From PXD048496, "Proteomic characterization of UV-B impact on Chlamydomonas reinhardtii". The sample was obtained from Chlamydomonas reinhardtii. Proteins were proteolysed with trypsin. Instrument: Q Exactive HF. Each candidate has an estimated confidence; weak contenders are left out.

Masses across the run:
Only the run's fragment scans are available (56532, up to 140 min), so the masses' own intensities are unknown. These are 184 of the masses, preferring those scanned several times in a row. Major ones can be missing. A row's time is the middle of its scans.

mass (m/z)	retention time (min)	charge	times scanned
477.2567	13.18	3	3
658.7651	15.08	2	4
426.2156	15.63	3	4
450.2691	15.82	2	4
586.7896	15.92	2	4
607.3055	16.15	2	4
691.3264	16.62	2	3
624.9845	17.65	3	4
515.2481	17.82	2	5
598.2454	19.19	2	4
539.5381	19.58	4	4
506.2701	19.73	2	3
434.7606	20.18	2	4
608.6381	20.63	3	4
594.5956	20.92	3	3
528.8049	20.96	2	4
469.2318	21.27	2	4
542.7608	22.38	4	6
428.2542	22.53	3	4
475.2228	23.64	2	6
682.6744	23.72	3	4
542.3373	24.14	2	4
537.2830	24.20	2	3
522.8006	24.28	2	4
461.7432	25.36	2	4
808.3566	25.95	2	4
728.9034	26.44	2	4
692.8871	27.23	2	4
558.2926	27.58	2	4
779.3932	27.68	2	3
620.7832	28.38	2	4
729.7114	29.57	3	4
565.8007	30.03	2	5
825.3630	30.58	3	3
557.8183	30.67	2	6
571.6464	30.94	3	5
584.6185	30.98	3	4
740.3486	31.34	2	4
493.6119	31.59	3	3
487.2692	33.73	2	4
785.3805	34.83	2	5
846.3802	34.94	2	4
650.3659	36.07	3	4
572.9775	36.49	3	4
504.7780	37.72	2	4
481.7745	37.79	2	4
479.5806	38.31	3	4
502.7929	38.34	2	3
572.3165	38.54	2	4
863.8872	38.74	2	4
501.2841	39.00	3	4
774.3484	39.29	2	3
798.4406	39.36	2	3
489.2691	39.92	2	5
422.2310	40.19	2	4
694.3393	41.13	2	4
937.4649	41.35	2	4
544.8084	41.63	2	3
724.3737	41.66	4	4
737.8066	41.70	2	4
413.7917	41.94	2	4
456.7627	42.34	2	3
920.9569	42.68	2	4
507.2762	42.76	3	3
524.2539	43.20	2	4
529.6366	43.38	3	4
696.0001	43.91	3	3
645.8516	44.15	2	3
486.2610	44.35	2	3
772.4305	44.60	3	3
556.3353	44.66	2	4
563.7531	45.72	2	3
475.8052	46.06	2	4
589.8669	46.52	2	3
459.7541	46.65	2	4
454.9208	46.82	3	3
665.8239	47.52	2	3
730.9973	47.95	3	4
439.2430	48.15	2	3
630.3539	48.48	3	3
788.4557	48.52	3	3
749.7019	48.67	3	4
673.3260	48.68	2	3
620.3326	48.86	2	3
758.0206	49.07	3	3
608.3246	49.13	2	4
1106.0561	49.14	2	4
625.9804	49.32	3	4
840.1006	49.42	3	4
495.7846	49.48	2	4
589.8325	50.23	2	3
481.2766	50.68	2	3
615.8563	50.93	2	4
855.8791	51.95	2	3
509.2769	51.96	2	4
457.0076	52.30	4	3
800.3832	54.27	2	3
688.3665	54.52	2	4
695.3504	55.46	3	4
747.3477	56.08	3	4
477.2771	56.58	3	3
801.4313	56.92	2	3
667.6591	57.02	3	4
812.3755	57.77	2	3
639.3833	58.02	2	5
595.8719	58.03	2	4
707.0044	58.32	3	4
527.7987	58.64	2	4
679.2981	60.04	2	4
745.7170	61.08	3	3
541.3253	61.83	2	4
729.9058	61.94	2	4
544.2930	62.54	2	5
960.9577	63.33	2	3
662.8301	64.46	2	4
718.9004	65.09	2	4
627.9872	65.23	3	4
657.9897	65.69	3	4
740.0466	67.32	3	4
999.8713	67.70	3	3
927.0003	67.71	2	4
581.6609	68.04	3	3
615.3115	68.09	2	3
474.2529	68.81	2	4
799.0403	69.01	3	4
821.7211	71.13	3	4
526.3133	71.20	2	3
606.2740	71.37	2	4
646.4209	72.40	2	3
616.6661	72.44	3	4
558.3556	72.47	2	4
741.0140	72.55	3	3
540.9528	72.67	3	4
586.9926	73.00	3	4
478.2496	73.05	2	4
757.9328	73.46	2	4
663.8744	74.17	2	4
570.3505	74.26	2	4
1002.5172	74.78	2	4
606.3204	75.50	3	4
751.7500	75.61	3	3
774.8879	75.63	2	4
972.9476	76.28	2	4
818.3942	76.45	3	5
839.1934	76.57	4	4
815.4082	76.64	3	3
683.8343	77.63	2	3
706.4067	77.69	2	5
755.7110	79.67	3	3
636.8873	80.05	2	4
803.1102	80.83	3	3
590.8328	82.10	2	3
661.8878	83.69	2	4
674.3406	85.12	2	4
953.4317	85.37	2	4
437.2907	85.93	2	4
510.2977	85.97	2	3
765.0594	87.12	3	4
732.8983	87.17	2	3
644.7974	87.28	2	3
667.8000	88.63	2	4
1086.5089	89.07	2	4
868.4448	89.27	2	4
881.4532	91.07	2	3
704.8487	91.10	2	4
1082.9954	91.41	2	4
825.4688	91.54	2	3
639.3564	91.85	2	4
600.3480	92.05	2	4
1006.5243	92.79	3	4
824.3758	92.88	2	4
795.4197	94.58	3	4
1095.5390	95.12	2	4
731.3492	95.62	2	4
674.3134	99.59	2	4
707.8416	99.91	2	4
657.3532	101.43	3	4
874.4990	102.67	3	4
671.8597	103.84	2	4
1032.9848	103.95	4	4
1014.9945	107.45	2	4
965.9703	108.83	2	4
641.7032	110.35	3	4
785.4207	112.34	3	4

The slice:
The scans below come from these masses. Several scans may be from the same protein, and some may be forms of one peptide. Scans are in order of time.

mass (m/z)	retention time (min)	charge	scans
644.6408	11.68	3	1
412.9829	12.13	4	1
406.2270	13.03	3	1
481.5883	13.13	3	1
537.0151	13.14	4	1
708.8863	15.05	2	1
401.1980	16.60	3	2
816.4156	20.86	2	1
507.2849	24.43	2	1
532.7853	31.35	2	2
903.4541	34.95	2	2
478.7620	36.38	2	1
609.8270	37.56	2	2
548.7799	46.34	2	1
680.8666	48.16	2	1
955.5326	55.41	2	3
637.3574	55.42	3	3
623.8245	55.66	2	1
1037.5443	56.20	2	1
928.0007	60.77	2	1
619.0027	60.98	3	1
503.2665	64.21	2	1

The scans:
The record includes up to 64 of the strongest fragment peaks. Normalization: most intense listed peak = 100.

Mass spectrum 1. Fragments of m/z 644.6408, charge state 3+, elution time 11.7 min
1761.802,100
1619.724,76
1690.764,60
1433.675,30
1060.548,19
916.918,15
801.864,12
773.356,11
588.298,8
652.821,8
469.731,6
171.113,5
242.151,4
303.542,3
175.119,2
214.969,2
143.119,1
Peptide candidates:
- VAAAGEEEDTERGGGGLASR (90%)
From: RNA helicase (CHLRE_12g513701v5, A0A2K3D3N2)
Peaks accounted for: 143.119 (a2); 171.113 (b2); 175.119 (y1); 242.151 (b3); 588.298 (y12 2+); 652.821 (y13 2+); 773.356 (y15-NH3 2+); 801.864 (y16-NH3 2+); 916.918 (y19 2+); 1060.548 (y11); 1433.675 (y14); 1619.724 (y16); 1690.764 (y17); 1761.802 (y18)

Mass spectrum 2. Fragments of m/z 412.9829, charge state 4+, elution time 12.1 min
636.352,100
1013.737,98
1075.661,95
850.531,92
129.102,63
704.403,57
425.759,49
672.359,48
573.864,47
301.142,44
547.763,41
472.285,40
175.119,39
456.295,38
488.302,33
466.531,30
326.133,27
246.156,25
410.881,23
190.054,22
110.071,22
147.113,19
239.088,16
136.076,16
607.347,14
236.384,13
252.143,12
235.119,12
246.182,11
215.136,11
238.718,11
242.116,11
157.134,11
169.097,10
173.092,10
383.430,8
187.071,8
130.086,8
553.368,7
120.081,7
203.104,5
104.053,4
Peptide candidates:
- (+42.01)-M(+15.99)EAIAPKPHKELVK (99%)
From: Eukaryotic translation initiation factor 3 subunit H (CHLRE_16g676314v5, A8JBC8)
Peaks accounted for: 104.053 (imm(M)); 110.071 (imm(H)); 129.102 (y1-H2O); 130.086 (y1-NH3); 147.113 (y1); 190.054 (b1); 246.182 (y2); 326.133 (b3-CH4SO); 425.759 (y7 2+); 488.302 (y4); 573.864 (y10 2+); 850.531 (y7); 1075.661 (y9)

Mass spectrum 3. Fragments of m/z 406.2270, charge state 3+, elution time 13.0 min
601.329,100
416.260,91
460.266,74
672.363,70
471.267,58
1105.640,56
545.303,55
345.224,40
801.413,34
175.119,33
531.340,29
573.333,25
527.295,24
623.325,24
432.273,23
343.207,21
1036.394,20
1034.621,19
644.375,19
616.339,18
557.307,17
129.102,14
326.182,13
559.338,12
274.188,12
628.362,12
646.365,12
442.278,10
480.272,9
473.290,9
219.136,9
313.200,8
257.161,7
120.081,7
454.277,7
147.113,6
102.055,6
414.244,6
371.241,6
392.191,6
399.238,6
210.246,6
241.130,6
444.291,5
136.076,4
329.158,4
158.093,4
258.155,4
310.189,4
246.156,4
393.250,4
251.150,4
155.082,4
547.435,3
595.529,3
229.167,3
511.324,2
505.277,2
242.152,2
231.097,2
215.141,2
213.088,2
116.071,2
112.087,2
Peptide candidates:
- TRLTEAEAAVR (99%)
From: Uncharacterized protein (CHLRE_16g696000v5, A0A2K3CS95)
Peaks accounted for: 102.055 (imm(E)); 112.087 (imm(R-NH3)); 158.093 (y1-NH3); 175.119 (y1); 213.088 (int TE-H2O); 215.141 (int LT); 231.097 (int TE); 241.130 (b2-NH3); 257.161 (y2-NH3); 258.155 (b2); 274.188 (y2); 345.224 (y3); 371.241 (b3); 399.238 (y4-NH3); 416.260 (y4); 454.277 (b4-H2O); 527.295 (y5-H2O); 545.303 (y5); 573.333 (a5); 601.329 (b5); 616.339 (y6); 644.375 (a6); 672.363 (b6); 801.413 (b7)

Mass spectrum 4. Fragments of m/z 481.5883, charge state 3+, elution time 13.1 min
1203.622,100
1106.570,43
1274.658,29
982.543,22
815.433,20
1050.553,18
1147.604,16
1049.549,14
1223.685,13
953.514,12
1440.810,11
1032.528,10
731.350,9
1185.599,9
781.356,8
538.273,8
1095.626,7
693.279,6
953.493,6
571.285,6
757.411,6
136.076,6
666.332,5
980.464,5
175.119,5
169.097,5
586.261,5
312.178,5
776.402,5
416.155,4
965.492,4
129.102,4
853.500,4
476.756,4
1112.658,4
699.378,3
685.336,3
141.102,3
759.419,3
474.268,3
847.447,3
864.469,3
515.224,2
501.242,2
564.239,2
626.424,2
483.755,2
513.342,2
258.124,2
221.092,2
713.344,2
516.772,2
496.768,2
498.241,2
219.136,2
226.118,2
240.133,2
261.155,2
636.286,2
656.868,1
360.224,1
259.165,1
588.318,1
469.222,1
Peptide candidates:
- APAPGGGAAGYRLER (99%)
From: Uncharacterized protein (CHLRE_16g696000v5, A0A2K3CS95)
Peaks accounted for: 136.076 (imm(Y)); 141.102 (a2); 169.097 (b2); 175.119 (y1); 221.092 (int GY); 226.118 (int APG); 240.133 (b3); 496.768 (y9 2+); 776.402 (y6-NH3); 847.447 (y7-NH3); 864.469 (y7); 1032.528 (y10-NH3); 1049.549 (y10); 1050.553 (y10 iso1); 1106.570 (y11); 1203.622 (y12); 1274.658 (y13)
Another precursor seems to contribute: RRVEALQELQAK, charge 3, m/z 480.95; its peaks: 853.500 (b7); 982.543 (b8); 1095.626 (b9); 1223.685 (b10)

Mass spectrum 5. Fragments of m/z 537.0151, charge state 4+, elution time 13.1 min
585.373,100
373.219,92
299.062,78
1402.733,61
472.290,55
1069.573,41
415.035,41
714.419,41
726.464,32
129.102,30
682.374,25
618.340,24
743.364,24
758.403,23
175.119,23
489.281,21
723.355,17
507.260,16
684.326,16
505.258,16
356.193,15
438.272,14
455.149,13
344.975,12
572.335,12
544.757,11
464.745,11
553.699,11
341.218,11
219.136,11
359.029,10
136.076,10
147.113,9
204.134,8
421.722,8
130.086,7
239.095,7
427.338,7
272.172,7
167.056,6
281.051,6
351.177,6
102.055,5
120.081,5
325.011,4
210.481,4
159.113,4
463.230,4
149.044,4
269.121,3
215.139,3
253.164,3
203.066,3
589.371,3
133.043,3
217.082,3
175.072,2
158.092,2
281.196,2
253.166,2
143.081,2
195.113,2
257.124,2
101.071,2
Peptide candidates:
- KAATLSEGVEAC(+57.02)GGVHATC(+57.02)VK (90%)
From: Uncharacterized protein (CHLRE_16g696000v5, A0A2K3CS95)
Peaks accounted for: 102.055 (imm(E)); 129.102 (y1-H2O); 130.086 (y1-NH3); 133.043 (imm(C(cam))); 147.113 (y1); 253.166 (b3-H2O); 464.745 (y9 2+); 507.260 (y4); 544.757 (y10 2+); 572.335 (b6); 758.403 (b8)

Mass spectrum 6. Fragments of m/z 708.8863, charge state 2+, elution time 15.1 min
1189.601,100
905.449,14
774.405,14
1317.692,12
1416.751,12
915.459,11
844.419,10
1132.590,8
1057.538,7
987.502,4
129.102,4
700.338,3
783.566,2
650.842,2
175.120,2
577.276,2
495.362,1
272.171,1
Peptide candidates:
- VKGGGLMGQTEAIR (90%)
From: Small ribosomal subunit protein uS9c (rps9, O20029)
Peaks accounted for: 175.120 (y1); 650.842 (y13-NH3 2+); 774.405 (y7); 905.449 (y8); 1057.538 (y10-H2O); 1132.590 (y11); 1189.601 (y12); 1317.692 (y13)

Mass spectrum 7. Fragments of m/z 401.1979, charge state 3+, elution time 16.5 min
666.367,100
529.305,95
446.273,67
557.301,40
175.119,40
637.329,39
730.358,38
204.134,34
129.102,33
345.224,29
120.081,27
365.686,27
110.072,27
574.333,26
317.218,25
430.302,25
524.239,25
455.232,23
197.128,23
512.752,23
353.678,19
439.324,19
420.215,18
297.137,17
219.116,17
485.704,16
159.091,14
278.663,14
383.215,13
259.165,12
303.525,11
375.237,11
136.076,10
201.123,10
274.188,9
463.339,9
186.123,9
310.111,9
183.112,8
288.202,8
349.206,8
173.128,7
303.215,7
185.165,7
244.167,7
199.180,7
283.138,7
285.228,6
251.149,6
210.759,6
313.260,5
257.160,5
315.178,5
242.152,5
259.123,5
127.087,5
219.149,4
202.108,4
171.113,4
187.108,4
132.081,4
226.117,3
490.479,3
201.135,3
Peptide candidates:
- LDGWHM(+15.99)TGLR (95%)
From: Uncharacterized protein (CHLRE_16g696000v5, A0A2K3CS95)
Peaks accounted for: 110.072 (imm(H)); 159.091 (imm(W)); 175.119 (y1); 201.123 (a2); 288.202 (y2); 345.224 (y3); 365.686 (y6 2+); 446.273 (y4); 666.367 (y6-CH4SO); 730.358 (y6)

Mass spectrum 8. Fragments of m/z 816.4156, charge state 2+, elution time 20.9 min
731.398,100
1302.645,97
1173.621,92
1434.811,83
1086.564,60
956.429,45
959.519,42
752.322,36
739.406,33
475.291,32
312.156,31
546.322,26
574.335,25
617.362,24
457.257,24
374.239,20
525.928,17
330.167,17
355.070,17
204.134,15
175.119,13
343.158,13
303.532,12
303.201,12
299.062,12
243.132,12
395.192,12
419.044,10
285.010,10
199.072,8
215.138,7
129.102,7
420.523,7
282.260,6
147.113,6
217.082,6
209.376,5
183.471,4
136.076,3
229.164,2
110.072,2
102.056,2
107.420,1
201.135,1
Peptide candidates:
- ESLESGANINAATAVGK (99%)
From: Large ribosomal subunit protein uL18c (CHLRE_01g052100v5, A8HNJ8)
Peaks accounted for: 102.056 (a1); 129.102 (y1-H2O); 147.113 (y1); 199.072 (b2-H2O); 204.134 (y2); 215.138 (int LE-CO); 217.082 (b2); 243.132 (int LE); 303.201 (y3); 312.156 (b3-H2O); 330.167 (b3); 374.239 (y4); 475.291 (y5); 546.322 (y6); 617.362 (y7); 731.398 (y8); 1173.621 (y13); 1302.645 (y14)

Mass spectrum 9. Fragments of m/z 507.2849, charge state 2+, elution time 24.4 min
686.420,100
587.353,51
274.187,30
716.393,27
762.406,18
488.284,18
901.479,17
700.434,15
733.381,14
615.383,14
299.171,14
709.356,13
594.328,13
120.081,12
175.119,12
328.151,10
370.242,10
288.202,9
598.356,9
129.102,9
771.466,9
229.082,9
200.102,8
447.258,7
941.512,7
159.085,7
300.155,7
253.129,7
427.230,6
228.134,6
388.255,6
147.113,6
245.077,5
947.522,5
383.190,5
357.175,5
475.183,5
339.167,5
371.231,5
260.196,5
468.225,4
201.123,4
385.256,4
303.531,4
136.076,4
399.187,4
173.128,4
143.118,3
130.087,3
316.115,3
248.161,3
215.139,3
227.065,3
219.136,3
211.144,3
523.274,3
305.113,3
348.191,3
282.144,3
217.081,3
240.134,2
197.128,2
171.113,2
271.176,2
Peptide candidates:
- (+27.99)-EAVAQVQIK (90%)
From: Small ribosomal subunit protein uS9c (rps9, O20029)
Peaks accounted for: 129.102 (y1-H2O); 130.087 (y1-NH3); 147.113 (y1); 229.082 (b2); 260.196 (y2); 299.171 (int VAQ); 300.155 (a3); 328.151 (b3); 370.242 (y3-H2O); 371.231 (y3-NH3); 388.255 (y3); 399.187 (b4); 427.230 (int AQVQ); 598.356 (y5-NH3); 615.383 (y5); 686.420 (y6)

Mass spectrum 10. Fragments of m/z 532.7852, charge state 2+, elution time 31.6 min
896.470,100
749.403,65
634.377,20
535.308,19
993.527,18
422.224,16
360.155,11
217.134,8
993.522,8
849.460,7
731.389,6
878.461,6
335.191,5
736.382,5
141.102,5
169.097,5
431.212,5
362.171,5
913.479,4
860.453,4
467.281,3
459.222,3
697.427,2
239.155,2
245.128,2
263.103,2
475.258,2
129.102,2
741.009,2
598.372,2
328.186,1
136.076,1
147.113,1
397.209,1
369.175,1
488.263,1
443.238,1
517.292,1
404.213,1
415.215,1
Peptide candidates:
- APFDVLSTSK (99%)
From: Small ribosomal subunit protein uS9c (rps9, O20029)
Peaks accounted for: 129.102 (y1-H2O); 141.102 (a2); 147.113 (y1); 169.097 (b2); 217.134 (int PF-CO); 245.128 (int PF); 263.103 (int FD); 328.186 (int DVL); 335.191 (y3); 360.155 (int PFD); 362.171 (int FDV); 404.213 (y4-H2O); 415.215 (int DVLS); 422.224 (y4); 459.222 (int PFDV); 475.258 (int FDVL); 488.263 (y9-H2O 2+); 517.292 (y5-H2O); 535.308 (y5); 634.377 (y6); 731.389 (y7-H2O); 749.403 (y7); 878.461 (y8-H2O); 896.470 (y8); 993.527 (y9)

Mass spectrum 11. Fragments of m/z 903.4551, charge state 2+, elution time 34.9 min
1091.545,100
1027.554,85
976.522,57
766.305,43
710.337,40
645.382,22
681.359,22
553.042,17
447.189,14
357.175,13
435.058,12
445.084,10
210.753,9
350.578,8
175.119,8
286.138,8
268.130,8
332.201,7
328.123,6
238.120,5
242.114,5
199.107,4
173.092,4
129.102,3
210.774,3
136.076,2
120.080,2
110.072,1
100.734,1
Peptide candidates:
- TASPTSAVDAM(+15.99)LLQQTR (90%)
From: Uncharacterized protein (CHLRE_16g696000v5, A0A2K3CS95)
Peaks accounted for: 173.092 (b2); 175.119 (y1); 242.114 (b3-H2O); 268.130 (int SPT-H2O); 286.138 (int SPT); 357.175 (b4); 447.189 (int DAM(+15.99)L); 976.522 (y8); 1027.554 (y9-CH4SO); 1091.545 (y9)

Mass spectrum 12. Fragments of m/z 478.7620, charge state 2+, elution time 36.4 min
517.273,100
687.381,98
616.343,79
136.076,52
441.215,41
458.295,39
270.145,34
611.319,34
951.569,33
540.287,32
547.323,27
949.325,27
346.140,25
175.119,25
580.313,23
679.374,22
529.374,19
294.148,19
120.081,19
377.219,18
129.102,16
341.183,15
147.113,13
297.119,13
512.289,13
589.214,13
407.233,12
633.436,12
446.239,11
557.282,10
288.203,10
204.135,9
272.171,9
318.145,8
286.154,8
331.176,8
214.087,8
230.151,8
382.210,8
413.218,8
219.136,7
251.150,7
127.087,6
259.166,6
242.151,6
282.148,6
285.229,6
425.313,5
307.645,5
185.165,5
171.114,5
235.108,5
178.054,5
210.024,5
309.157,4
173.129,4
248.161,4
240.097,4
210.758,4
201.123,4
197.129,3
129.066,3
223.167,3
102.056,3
Peptide candidates:
- (+27.99)-IQAVAEAAR (90%)
From: Large ribosomal subunit protein uL18c (CHLRE_01g052100v5, A8HNJ8)
Peaks accounted for: 102.056 (imm(E)); 175.119 (y1); 242.151 (a2); 270.145 (b2); 341.183 (b3); 446.239 (y4); 517.273 (y5); 616.343 (y6); 687.381 (y7)

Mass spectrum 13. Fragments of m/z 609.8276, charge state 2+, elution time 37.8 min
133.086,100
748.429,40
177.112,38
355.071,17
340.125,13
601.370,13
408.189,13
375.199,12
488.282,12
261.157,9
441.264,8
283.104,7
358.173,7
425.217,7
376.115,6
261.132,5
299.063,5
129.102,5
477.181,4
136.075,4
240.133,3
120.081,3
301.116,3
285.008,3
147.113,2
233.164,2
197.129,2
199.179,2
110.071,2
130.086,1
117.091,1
Peptide candidates:
- EGNGLFIINNK (99%)
From: Small ribosomal subunit protein uS9c (rps9, O20029)
Peaks accounted for: 120.081 (imm(F)); 129.102 (y1-H2O); 130.086 (y1-NH3); 147.113 (y1); 261.157 (y2); 283.104 (b3-H2O); 301.116 (b3); 340.125 (b4-H2O); 358.173 (y3-NH3); 375.199 (y3); 488.282 (y4); 601.370 (y5); 748.429 (y6)

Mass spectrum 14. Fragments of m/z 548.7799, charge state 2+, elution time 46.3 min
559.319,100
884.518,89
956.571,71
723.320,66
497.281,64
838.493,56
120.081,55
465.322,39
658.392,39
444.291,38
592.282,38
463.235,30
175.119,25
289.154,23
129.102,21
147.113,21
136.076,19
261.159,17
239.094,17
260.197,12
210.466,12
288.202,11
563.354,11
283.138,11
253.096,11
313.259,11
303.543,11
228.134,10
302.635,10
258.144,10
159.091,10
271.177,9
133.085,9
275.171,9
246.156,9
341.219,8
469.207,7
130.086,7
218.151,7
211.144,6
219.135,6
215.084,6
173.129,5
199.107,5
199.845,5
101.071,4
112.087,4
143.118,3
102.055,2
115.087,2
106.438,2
Peptide candidates:
- LFLMEGMQK (99%)
From: Eukaryotic translation initiation factor 3 subunit H (CHLRE_16g676314v5, A8JBC8)
Peaks accounted for: 101.071 (imm(Q)); 102.055 (imm(E)); 120.081 (imm(F)); 129.102 (y1-H2O); 130.086 (y1-NH3); 147.113 (y1); 258.144 (y2-NH3); 261.159 (b2); 275.171 (y2); 463.235 (y4); 592.282 (y5); 723.320 (y6)

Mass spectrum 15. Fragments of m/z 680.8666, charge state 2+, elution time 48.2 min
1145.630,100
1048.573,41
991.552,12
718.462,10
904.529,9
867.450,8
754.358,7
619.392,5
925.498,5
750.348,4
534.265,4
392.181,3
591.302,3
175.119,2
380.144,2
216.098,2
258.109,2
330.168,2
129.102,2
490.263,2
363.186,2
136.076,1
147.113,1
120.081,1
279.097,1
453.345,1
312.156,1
Peptide candidates:
- SQPGSGEVFLALR (99%)
From: Uncharacterized protein (CHLRE_16g696000v5, A0A2K3CS95)
Peaks accounted for: 120.081 (imm(F)); 175.119 (y1); 216.098 (b2); 619.392 (y5); 718.462 (y6); 904.529 (y8); 991.552 (y9); 1048.573 (y10); 1145.630 (y11)

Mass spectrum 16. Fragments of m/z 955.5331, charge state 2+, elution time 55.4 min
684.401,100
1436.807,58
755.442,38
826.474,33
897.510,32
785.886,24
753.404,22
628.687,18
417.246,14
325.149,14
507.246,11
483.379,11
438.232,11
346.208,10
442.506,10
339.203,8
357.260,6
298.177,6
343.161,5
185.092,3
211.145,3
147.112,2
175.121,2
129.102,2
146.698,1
Peptide candidates:
- TTLSAPLSLEAAAPAVAAQK (90%)
From: Uncharacterized protein (CHLRE_16g696000v5, A0A2K3CS95)
Peaks accounted for: 129.102 (y1-H2O); 147.112 (y1); 185.092 (b2-H2O); 211.145 (int PL); 298.177 (b3-H2O); 339.203 (int APAV); 343.161 (int EAAA); 346.208 (y3); 417.246 (y4); 684.401 (b7); 753.404 (b8-H2O); 755.442 (y8); 826.474 (y9); 897.510 (y10); 1436.807 (y15)

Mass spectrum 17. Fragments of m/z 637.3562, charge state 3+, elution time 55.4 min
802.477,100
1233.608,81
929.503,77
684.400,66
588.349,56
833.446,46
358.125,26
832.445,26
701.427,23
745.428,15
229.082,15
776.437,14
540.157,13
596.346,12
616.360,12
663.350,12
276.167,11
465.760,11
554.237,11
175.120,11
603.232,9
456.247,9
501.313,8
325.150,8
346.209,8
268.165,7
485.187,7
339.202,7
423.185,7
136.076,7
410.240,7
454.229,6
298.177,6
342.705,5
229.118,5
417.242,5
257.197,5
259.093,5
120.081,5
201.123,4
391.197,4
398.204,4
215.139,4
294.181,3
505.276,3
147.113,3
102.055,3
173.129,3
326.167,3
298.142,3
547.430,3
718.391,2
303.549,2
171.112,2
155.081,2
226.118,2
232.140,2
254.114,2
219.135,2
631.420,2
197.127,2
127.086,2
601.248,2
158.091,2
Same neutral mass as scan 16, in a different charge state and at about the same time. Recurring here: that scan's b7, y1, y3 and y4.
Peptide candidates:
- TTLSAPLSLEAAAPAVAAQK (85%)
- other (15%)
From: Uncharacterized protein (CHLRE_16g696000v5, A0A2K3CS95)
Peaks accounted for: 102.055 (imm(E)); 147.113 (y1); 294.181 (y6 2+); 298.177 (b3-H2O); 342.705 (y7 2+); 346.209 (y3); 417.242 (y4); 456.247 (b5-H2O); 505.276 (y11-NH3 2+); 684.400 (b7); 745.428 (y16-H2O 2+)

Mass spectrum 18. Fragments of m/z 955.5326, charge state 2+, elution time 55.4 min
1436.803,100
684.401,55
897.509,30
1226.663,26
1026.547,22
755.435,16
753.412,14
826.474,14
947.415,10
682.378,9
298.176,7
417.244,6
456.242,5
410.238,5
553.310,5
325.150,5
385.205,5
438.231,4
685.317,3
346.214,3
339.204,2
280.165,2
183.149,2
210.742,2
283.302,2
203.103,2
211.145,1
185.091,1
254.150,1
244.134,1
Same precursor as scan 16 and at about the same time. Shared peaks include that scan's b7, y3, y4, y8, y9, y10 and y15.
Peptide candidates:
- TTLSAPLSLEAAAPAVAAQK (99%)
From: Uncharacterized protein (CHLRE_16g696000v5, A0A2K3CS95)
Peaks accounted for: 183.149 (int PL-CO); 185.091 (b2-H2O); 203.103 (b2); 211.145 (int PL); 298.176 (b3-H2O); 346.214 (y3); 385.205 (b4-H2O); 410.238 (int PAVAA); 417.244 (y4); 456.242 (b5-H2O); 684.401 (b7); 753.412 (b8-H2O); 755.435 (y8); 826.474 (y9); 897.509 (y10); 1026.547 (y11); 1226.663 (b13); 1436.803 (y15)

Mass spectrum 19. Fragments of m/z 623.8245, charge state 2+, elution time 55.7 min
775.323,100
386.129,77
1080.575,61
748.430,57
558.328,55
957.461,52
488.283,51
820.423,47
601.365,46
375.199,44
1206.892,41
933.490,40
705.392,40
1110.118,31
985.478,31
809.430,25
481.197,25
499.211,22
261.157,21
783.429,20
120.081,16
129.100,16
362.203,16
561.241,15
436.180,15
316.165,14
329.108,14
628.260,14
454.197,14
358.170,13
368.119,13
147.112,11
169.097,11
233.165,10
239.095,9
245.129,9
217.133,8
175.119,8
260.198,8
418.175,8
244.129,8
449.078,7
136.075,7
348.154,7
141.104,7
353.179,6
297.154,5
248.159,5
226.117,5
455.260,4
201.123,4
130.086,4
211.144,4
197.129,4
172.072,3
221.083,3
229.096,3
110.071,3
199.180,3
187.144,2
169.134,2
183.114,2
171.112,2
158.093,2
Relative to scan 13, the neutral mass is about 27.99 Da heavier. The peaks in common include scan 13's y1, y2, y3, y4, y5 and y6. Moved by the same mass: that scan's b3 to 329.108.
Peptide candidates:
- (+27.99)-EGNGLFIINNK (90%)
From: Small ribosomal subunit protein uS9c (rps9, O20029)
Peaks accounted for: 120.081 (imm(F)); 130.086 (y1-NH3); 147.112 (y1); 244.129 (y2-NH3); 261.157 (y2); 329.108 (b3); 358.170 (y3-NH3); 368.119 (b4-H2O); 375.199 (y3); 386.129 (b4); 455.260 (int IINN); 481.197 (b5-H2O); 488.283 (y4); 499.211 (b5); 601.365 (y5); 748.430 (y6)

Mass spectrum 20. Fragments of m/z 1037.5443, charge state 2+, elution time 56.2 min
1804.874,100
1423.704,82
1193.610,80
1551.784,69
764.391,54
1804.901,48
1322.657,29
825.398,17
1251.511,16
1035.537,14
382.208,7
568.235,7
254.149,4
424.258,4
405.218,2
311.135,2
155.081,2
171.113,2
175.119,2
Peptide candidates:
- VAVPGVQTEGTSALPELYSR (99%)
From: Uncharacterized protein (CHLRE_16g696000v5, A0A2K3CS95)
Peaks accounted for: 155.081 (int PG); 171.113 (b2); 175.119 (y1); 254.149 (int VPG); 382.208 (int PGVQ); 424.258 (b5); 764.391 (y6); 1035.537 (y9); 1193.610 (y11); 1322.657 (y12); 1423.704 (y13); 1804.901 (y17)

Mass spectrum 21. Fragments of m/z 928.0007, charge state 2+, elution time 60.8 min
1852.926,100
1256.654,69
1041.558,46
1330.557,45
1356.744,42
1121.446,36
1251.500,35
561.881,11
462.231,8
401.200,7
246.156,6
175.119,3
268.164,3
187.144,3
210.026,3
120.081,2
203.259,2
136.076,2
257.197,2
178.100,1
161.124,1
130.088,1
Peptide candidates:
- TLGEVVSQLGPIGGSVDAR (90%)
From: Uncharacterized protein (CHLRE_16g696000v5, A0A2K3CS95)
Peaks accounted for: 175.119 (y1); 187.144 (a2); 246.156 (y2); 268.164 (int LGP); 401.200 (b4); 1041.558 (y11); 1256.654 (y13)

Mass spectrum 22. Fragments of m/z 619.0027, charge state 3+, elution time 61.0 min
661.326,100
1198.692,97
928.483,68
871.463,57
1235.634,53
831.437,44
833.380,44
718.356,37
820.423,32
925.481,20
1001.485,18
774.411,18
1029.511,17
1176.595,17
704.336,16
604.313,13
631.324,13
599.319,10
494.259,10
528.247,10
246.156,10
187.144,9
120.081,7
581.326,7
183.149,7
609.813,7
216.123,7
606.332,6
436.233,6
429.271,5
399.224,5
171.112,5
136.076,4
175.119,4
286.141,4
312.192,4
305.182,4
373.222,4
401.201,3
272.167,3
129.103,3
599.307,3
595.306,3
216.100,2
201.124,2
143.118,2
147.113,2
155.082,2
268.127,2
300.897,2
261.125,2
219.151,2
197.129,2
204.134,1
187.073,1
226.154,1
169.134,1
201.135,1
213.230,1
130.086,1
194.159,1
Same neutral mass as scan 21, in a different charge state and at about the same time. Shared peaks include that scan's b4, y1 and y2.
Peptide candidates:
- TLGEVVSQLGPIGGSVDAR (90%)
From: Uncharacterized protein (CHLRE_16g696000v5, A0A2K3CS95)
Peaks accounted for: 175.119 (y1); 187.144 (a2); 197.129 (b2-H2O); 246.156 (y2); 268.127 (int GEV-H2O); 286.141 (int GEV); 399.224 (int LGEV); 401.201 (b4); 436.233 (y9 2+); 581.326 (b6-H2O); 661.326 (y7); 774.411 (y8); 871.463 (y9); 928.483 (y10)

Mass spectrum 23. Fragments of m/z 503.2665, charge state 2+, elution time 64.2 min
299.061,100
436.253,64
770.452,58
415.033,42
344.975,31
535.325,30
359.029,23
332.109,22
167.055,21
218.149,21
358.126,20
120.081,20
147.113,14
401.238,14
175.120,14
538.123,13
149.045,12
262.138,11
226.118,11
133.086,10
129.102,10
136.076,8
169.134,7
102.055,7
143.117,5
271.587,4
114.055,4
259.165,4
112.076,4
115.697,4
Peptide candidates:
- (+42.01)-AEDLVAFAK (99%)
From: Uncharacterized protein (CHLRE_17g696350v5, A8IQZ0)
Peaks accounted for: 102.055 (imm(E)); 114.055 (b1); 120.081 (imm(F)); 129.102 (y1-H2O); 147.113 (y1); 218.149 (y2); 358.126 (b3); 436.253 (y4); 535.325 (y5)

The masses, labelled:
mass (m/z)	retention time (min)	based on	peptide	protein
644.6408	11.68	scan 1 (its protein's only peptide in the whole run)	VAAAGEEEDTERGGGGLASR	RNA helicase (A0A2K3D3N2) (rests on one peptide)
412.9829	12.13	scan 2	(+42.01)-M(+15.99)EAIAPKPHKELVK	Eukaryotic translation initiation factor 3 subunit H (A8JBC8)
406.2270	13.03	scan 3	TRLTEAEAAVR	Uncharacterized protein (A0A2K3CS95)
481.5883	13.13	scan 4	APAPGGGAAGYRLER	Uncharacterized protein (A0A2K3CS95)
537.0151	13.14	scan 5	KAATLSEGVEAC(+57.02)GGVHATC(+57.02)VK	Uncharacterized protein (A0A2K3CS95)
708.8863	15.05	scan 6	VKGGGLMGQTEAIR	rps9
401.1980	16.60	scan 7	LDGWHM(+15.99)TGLR	Uncharacterized protein (A0A2K3CS95)
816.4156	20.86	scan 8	ESLESGANINAATAVGK	Large ribosomal subunit protein uL18c (A8HNJ8)
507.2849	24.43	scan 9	(+27.99)-EAVAQVQIK	rps9
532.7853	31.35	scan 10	APFDVLSTSK	rps9
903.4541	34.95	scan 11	TASPTSAVDAM(+15.99)LLQQTR	Uncharacterized protein (A0A2K3CS95)
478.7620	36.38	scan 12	(+27.99)-IQAVAEAAR	Large ribosomal subunit protein uL18c (A8HNJ8)
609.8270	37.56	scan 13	EGNGLFIINNK	rps9
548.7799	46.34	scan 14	LFLMEGMQK	Eukaryotic translation initiation factor 3 subunit H (A8JBC8)
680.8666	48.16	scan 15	SQPGSGEVFLALR	Uncharacterized protein (A0A2K3CS95)
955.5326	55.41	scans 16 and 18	TTLSAPLSLEAAAPAVAAQK	Uncharacterized protein (A0A2K3CS95)
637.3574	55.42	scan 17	TTLSAPLSLEAAAPAVAAQK	Uncharacterized protein (A0A2K3CS95)
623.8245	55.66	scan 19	(+27.99)-EGNGLFIINNK	rps9
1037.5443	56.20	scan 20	VAVPGVQTEGTSALPELYSR	Uncharacterized protein (A0A2K3CS95)
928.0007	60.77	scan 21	TLGEVVSQLGPIGGSVDAR	Uncharacterized protein (A0A2K3CS95)
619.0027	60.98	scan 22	TLGEVVSQLGPIGGSVDAR	Uncharacterized protein (A0A2K3CS95)
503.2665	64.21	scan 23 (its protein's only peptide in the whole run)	(+42.01)-AEDLVAFAK	Uncharacterized protein (A8IQZ0) (rests on one peptide)

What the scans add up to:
- Scans 2 and 14: 2 peptides of Eukaryotic translation initiation factor 3 subunit H (CHLRE_16g676314v5, A8JBC8). These scans cover residues 1-14 and 319-327 of its 330 residues.
- Scans 3, 4, 5, 7, 11, 15, 16, 17, 18, 20, 21 and 22: 9 peptides of Uncharacterized protein (CHLRE_16g696000v5, A0A2K3CS95). These scans cover residues 183-193, 249-268, 837-855, 915-935, 1054-1063, 1191-1203, 1252-1271, 1337-1351 and 1393-1409 of its 1493 residues.
- Scans 6, 9, 10, 13 and 19: 4 peptides of Small ribosomal subunit protein uS9c (rps9, O20029). These scans cover residues 13-32, 50-59 and 98-111 of its 191 residues.
- Scans 8 and 12: 2 peptides of Large ribosomal subunit protein uL18c (CHLRE_01g052100v5, A8HNJ8). These scans cover residues 88-104 and 131-139 of its 145 residues.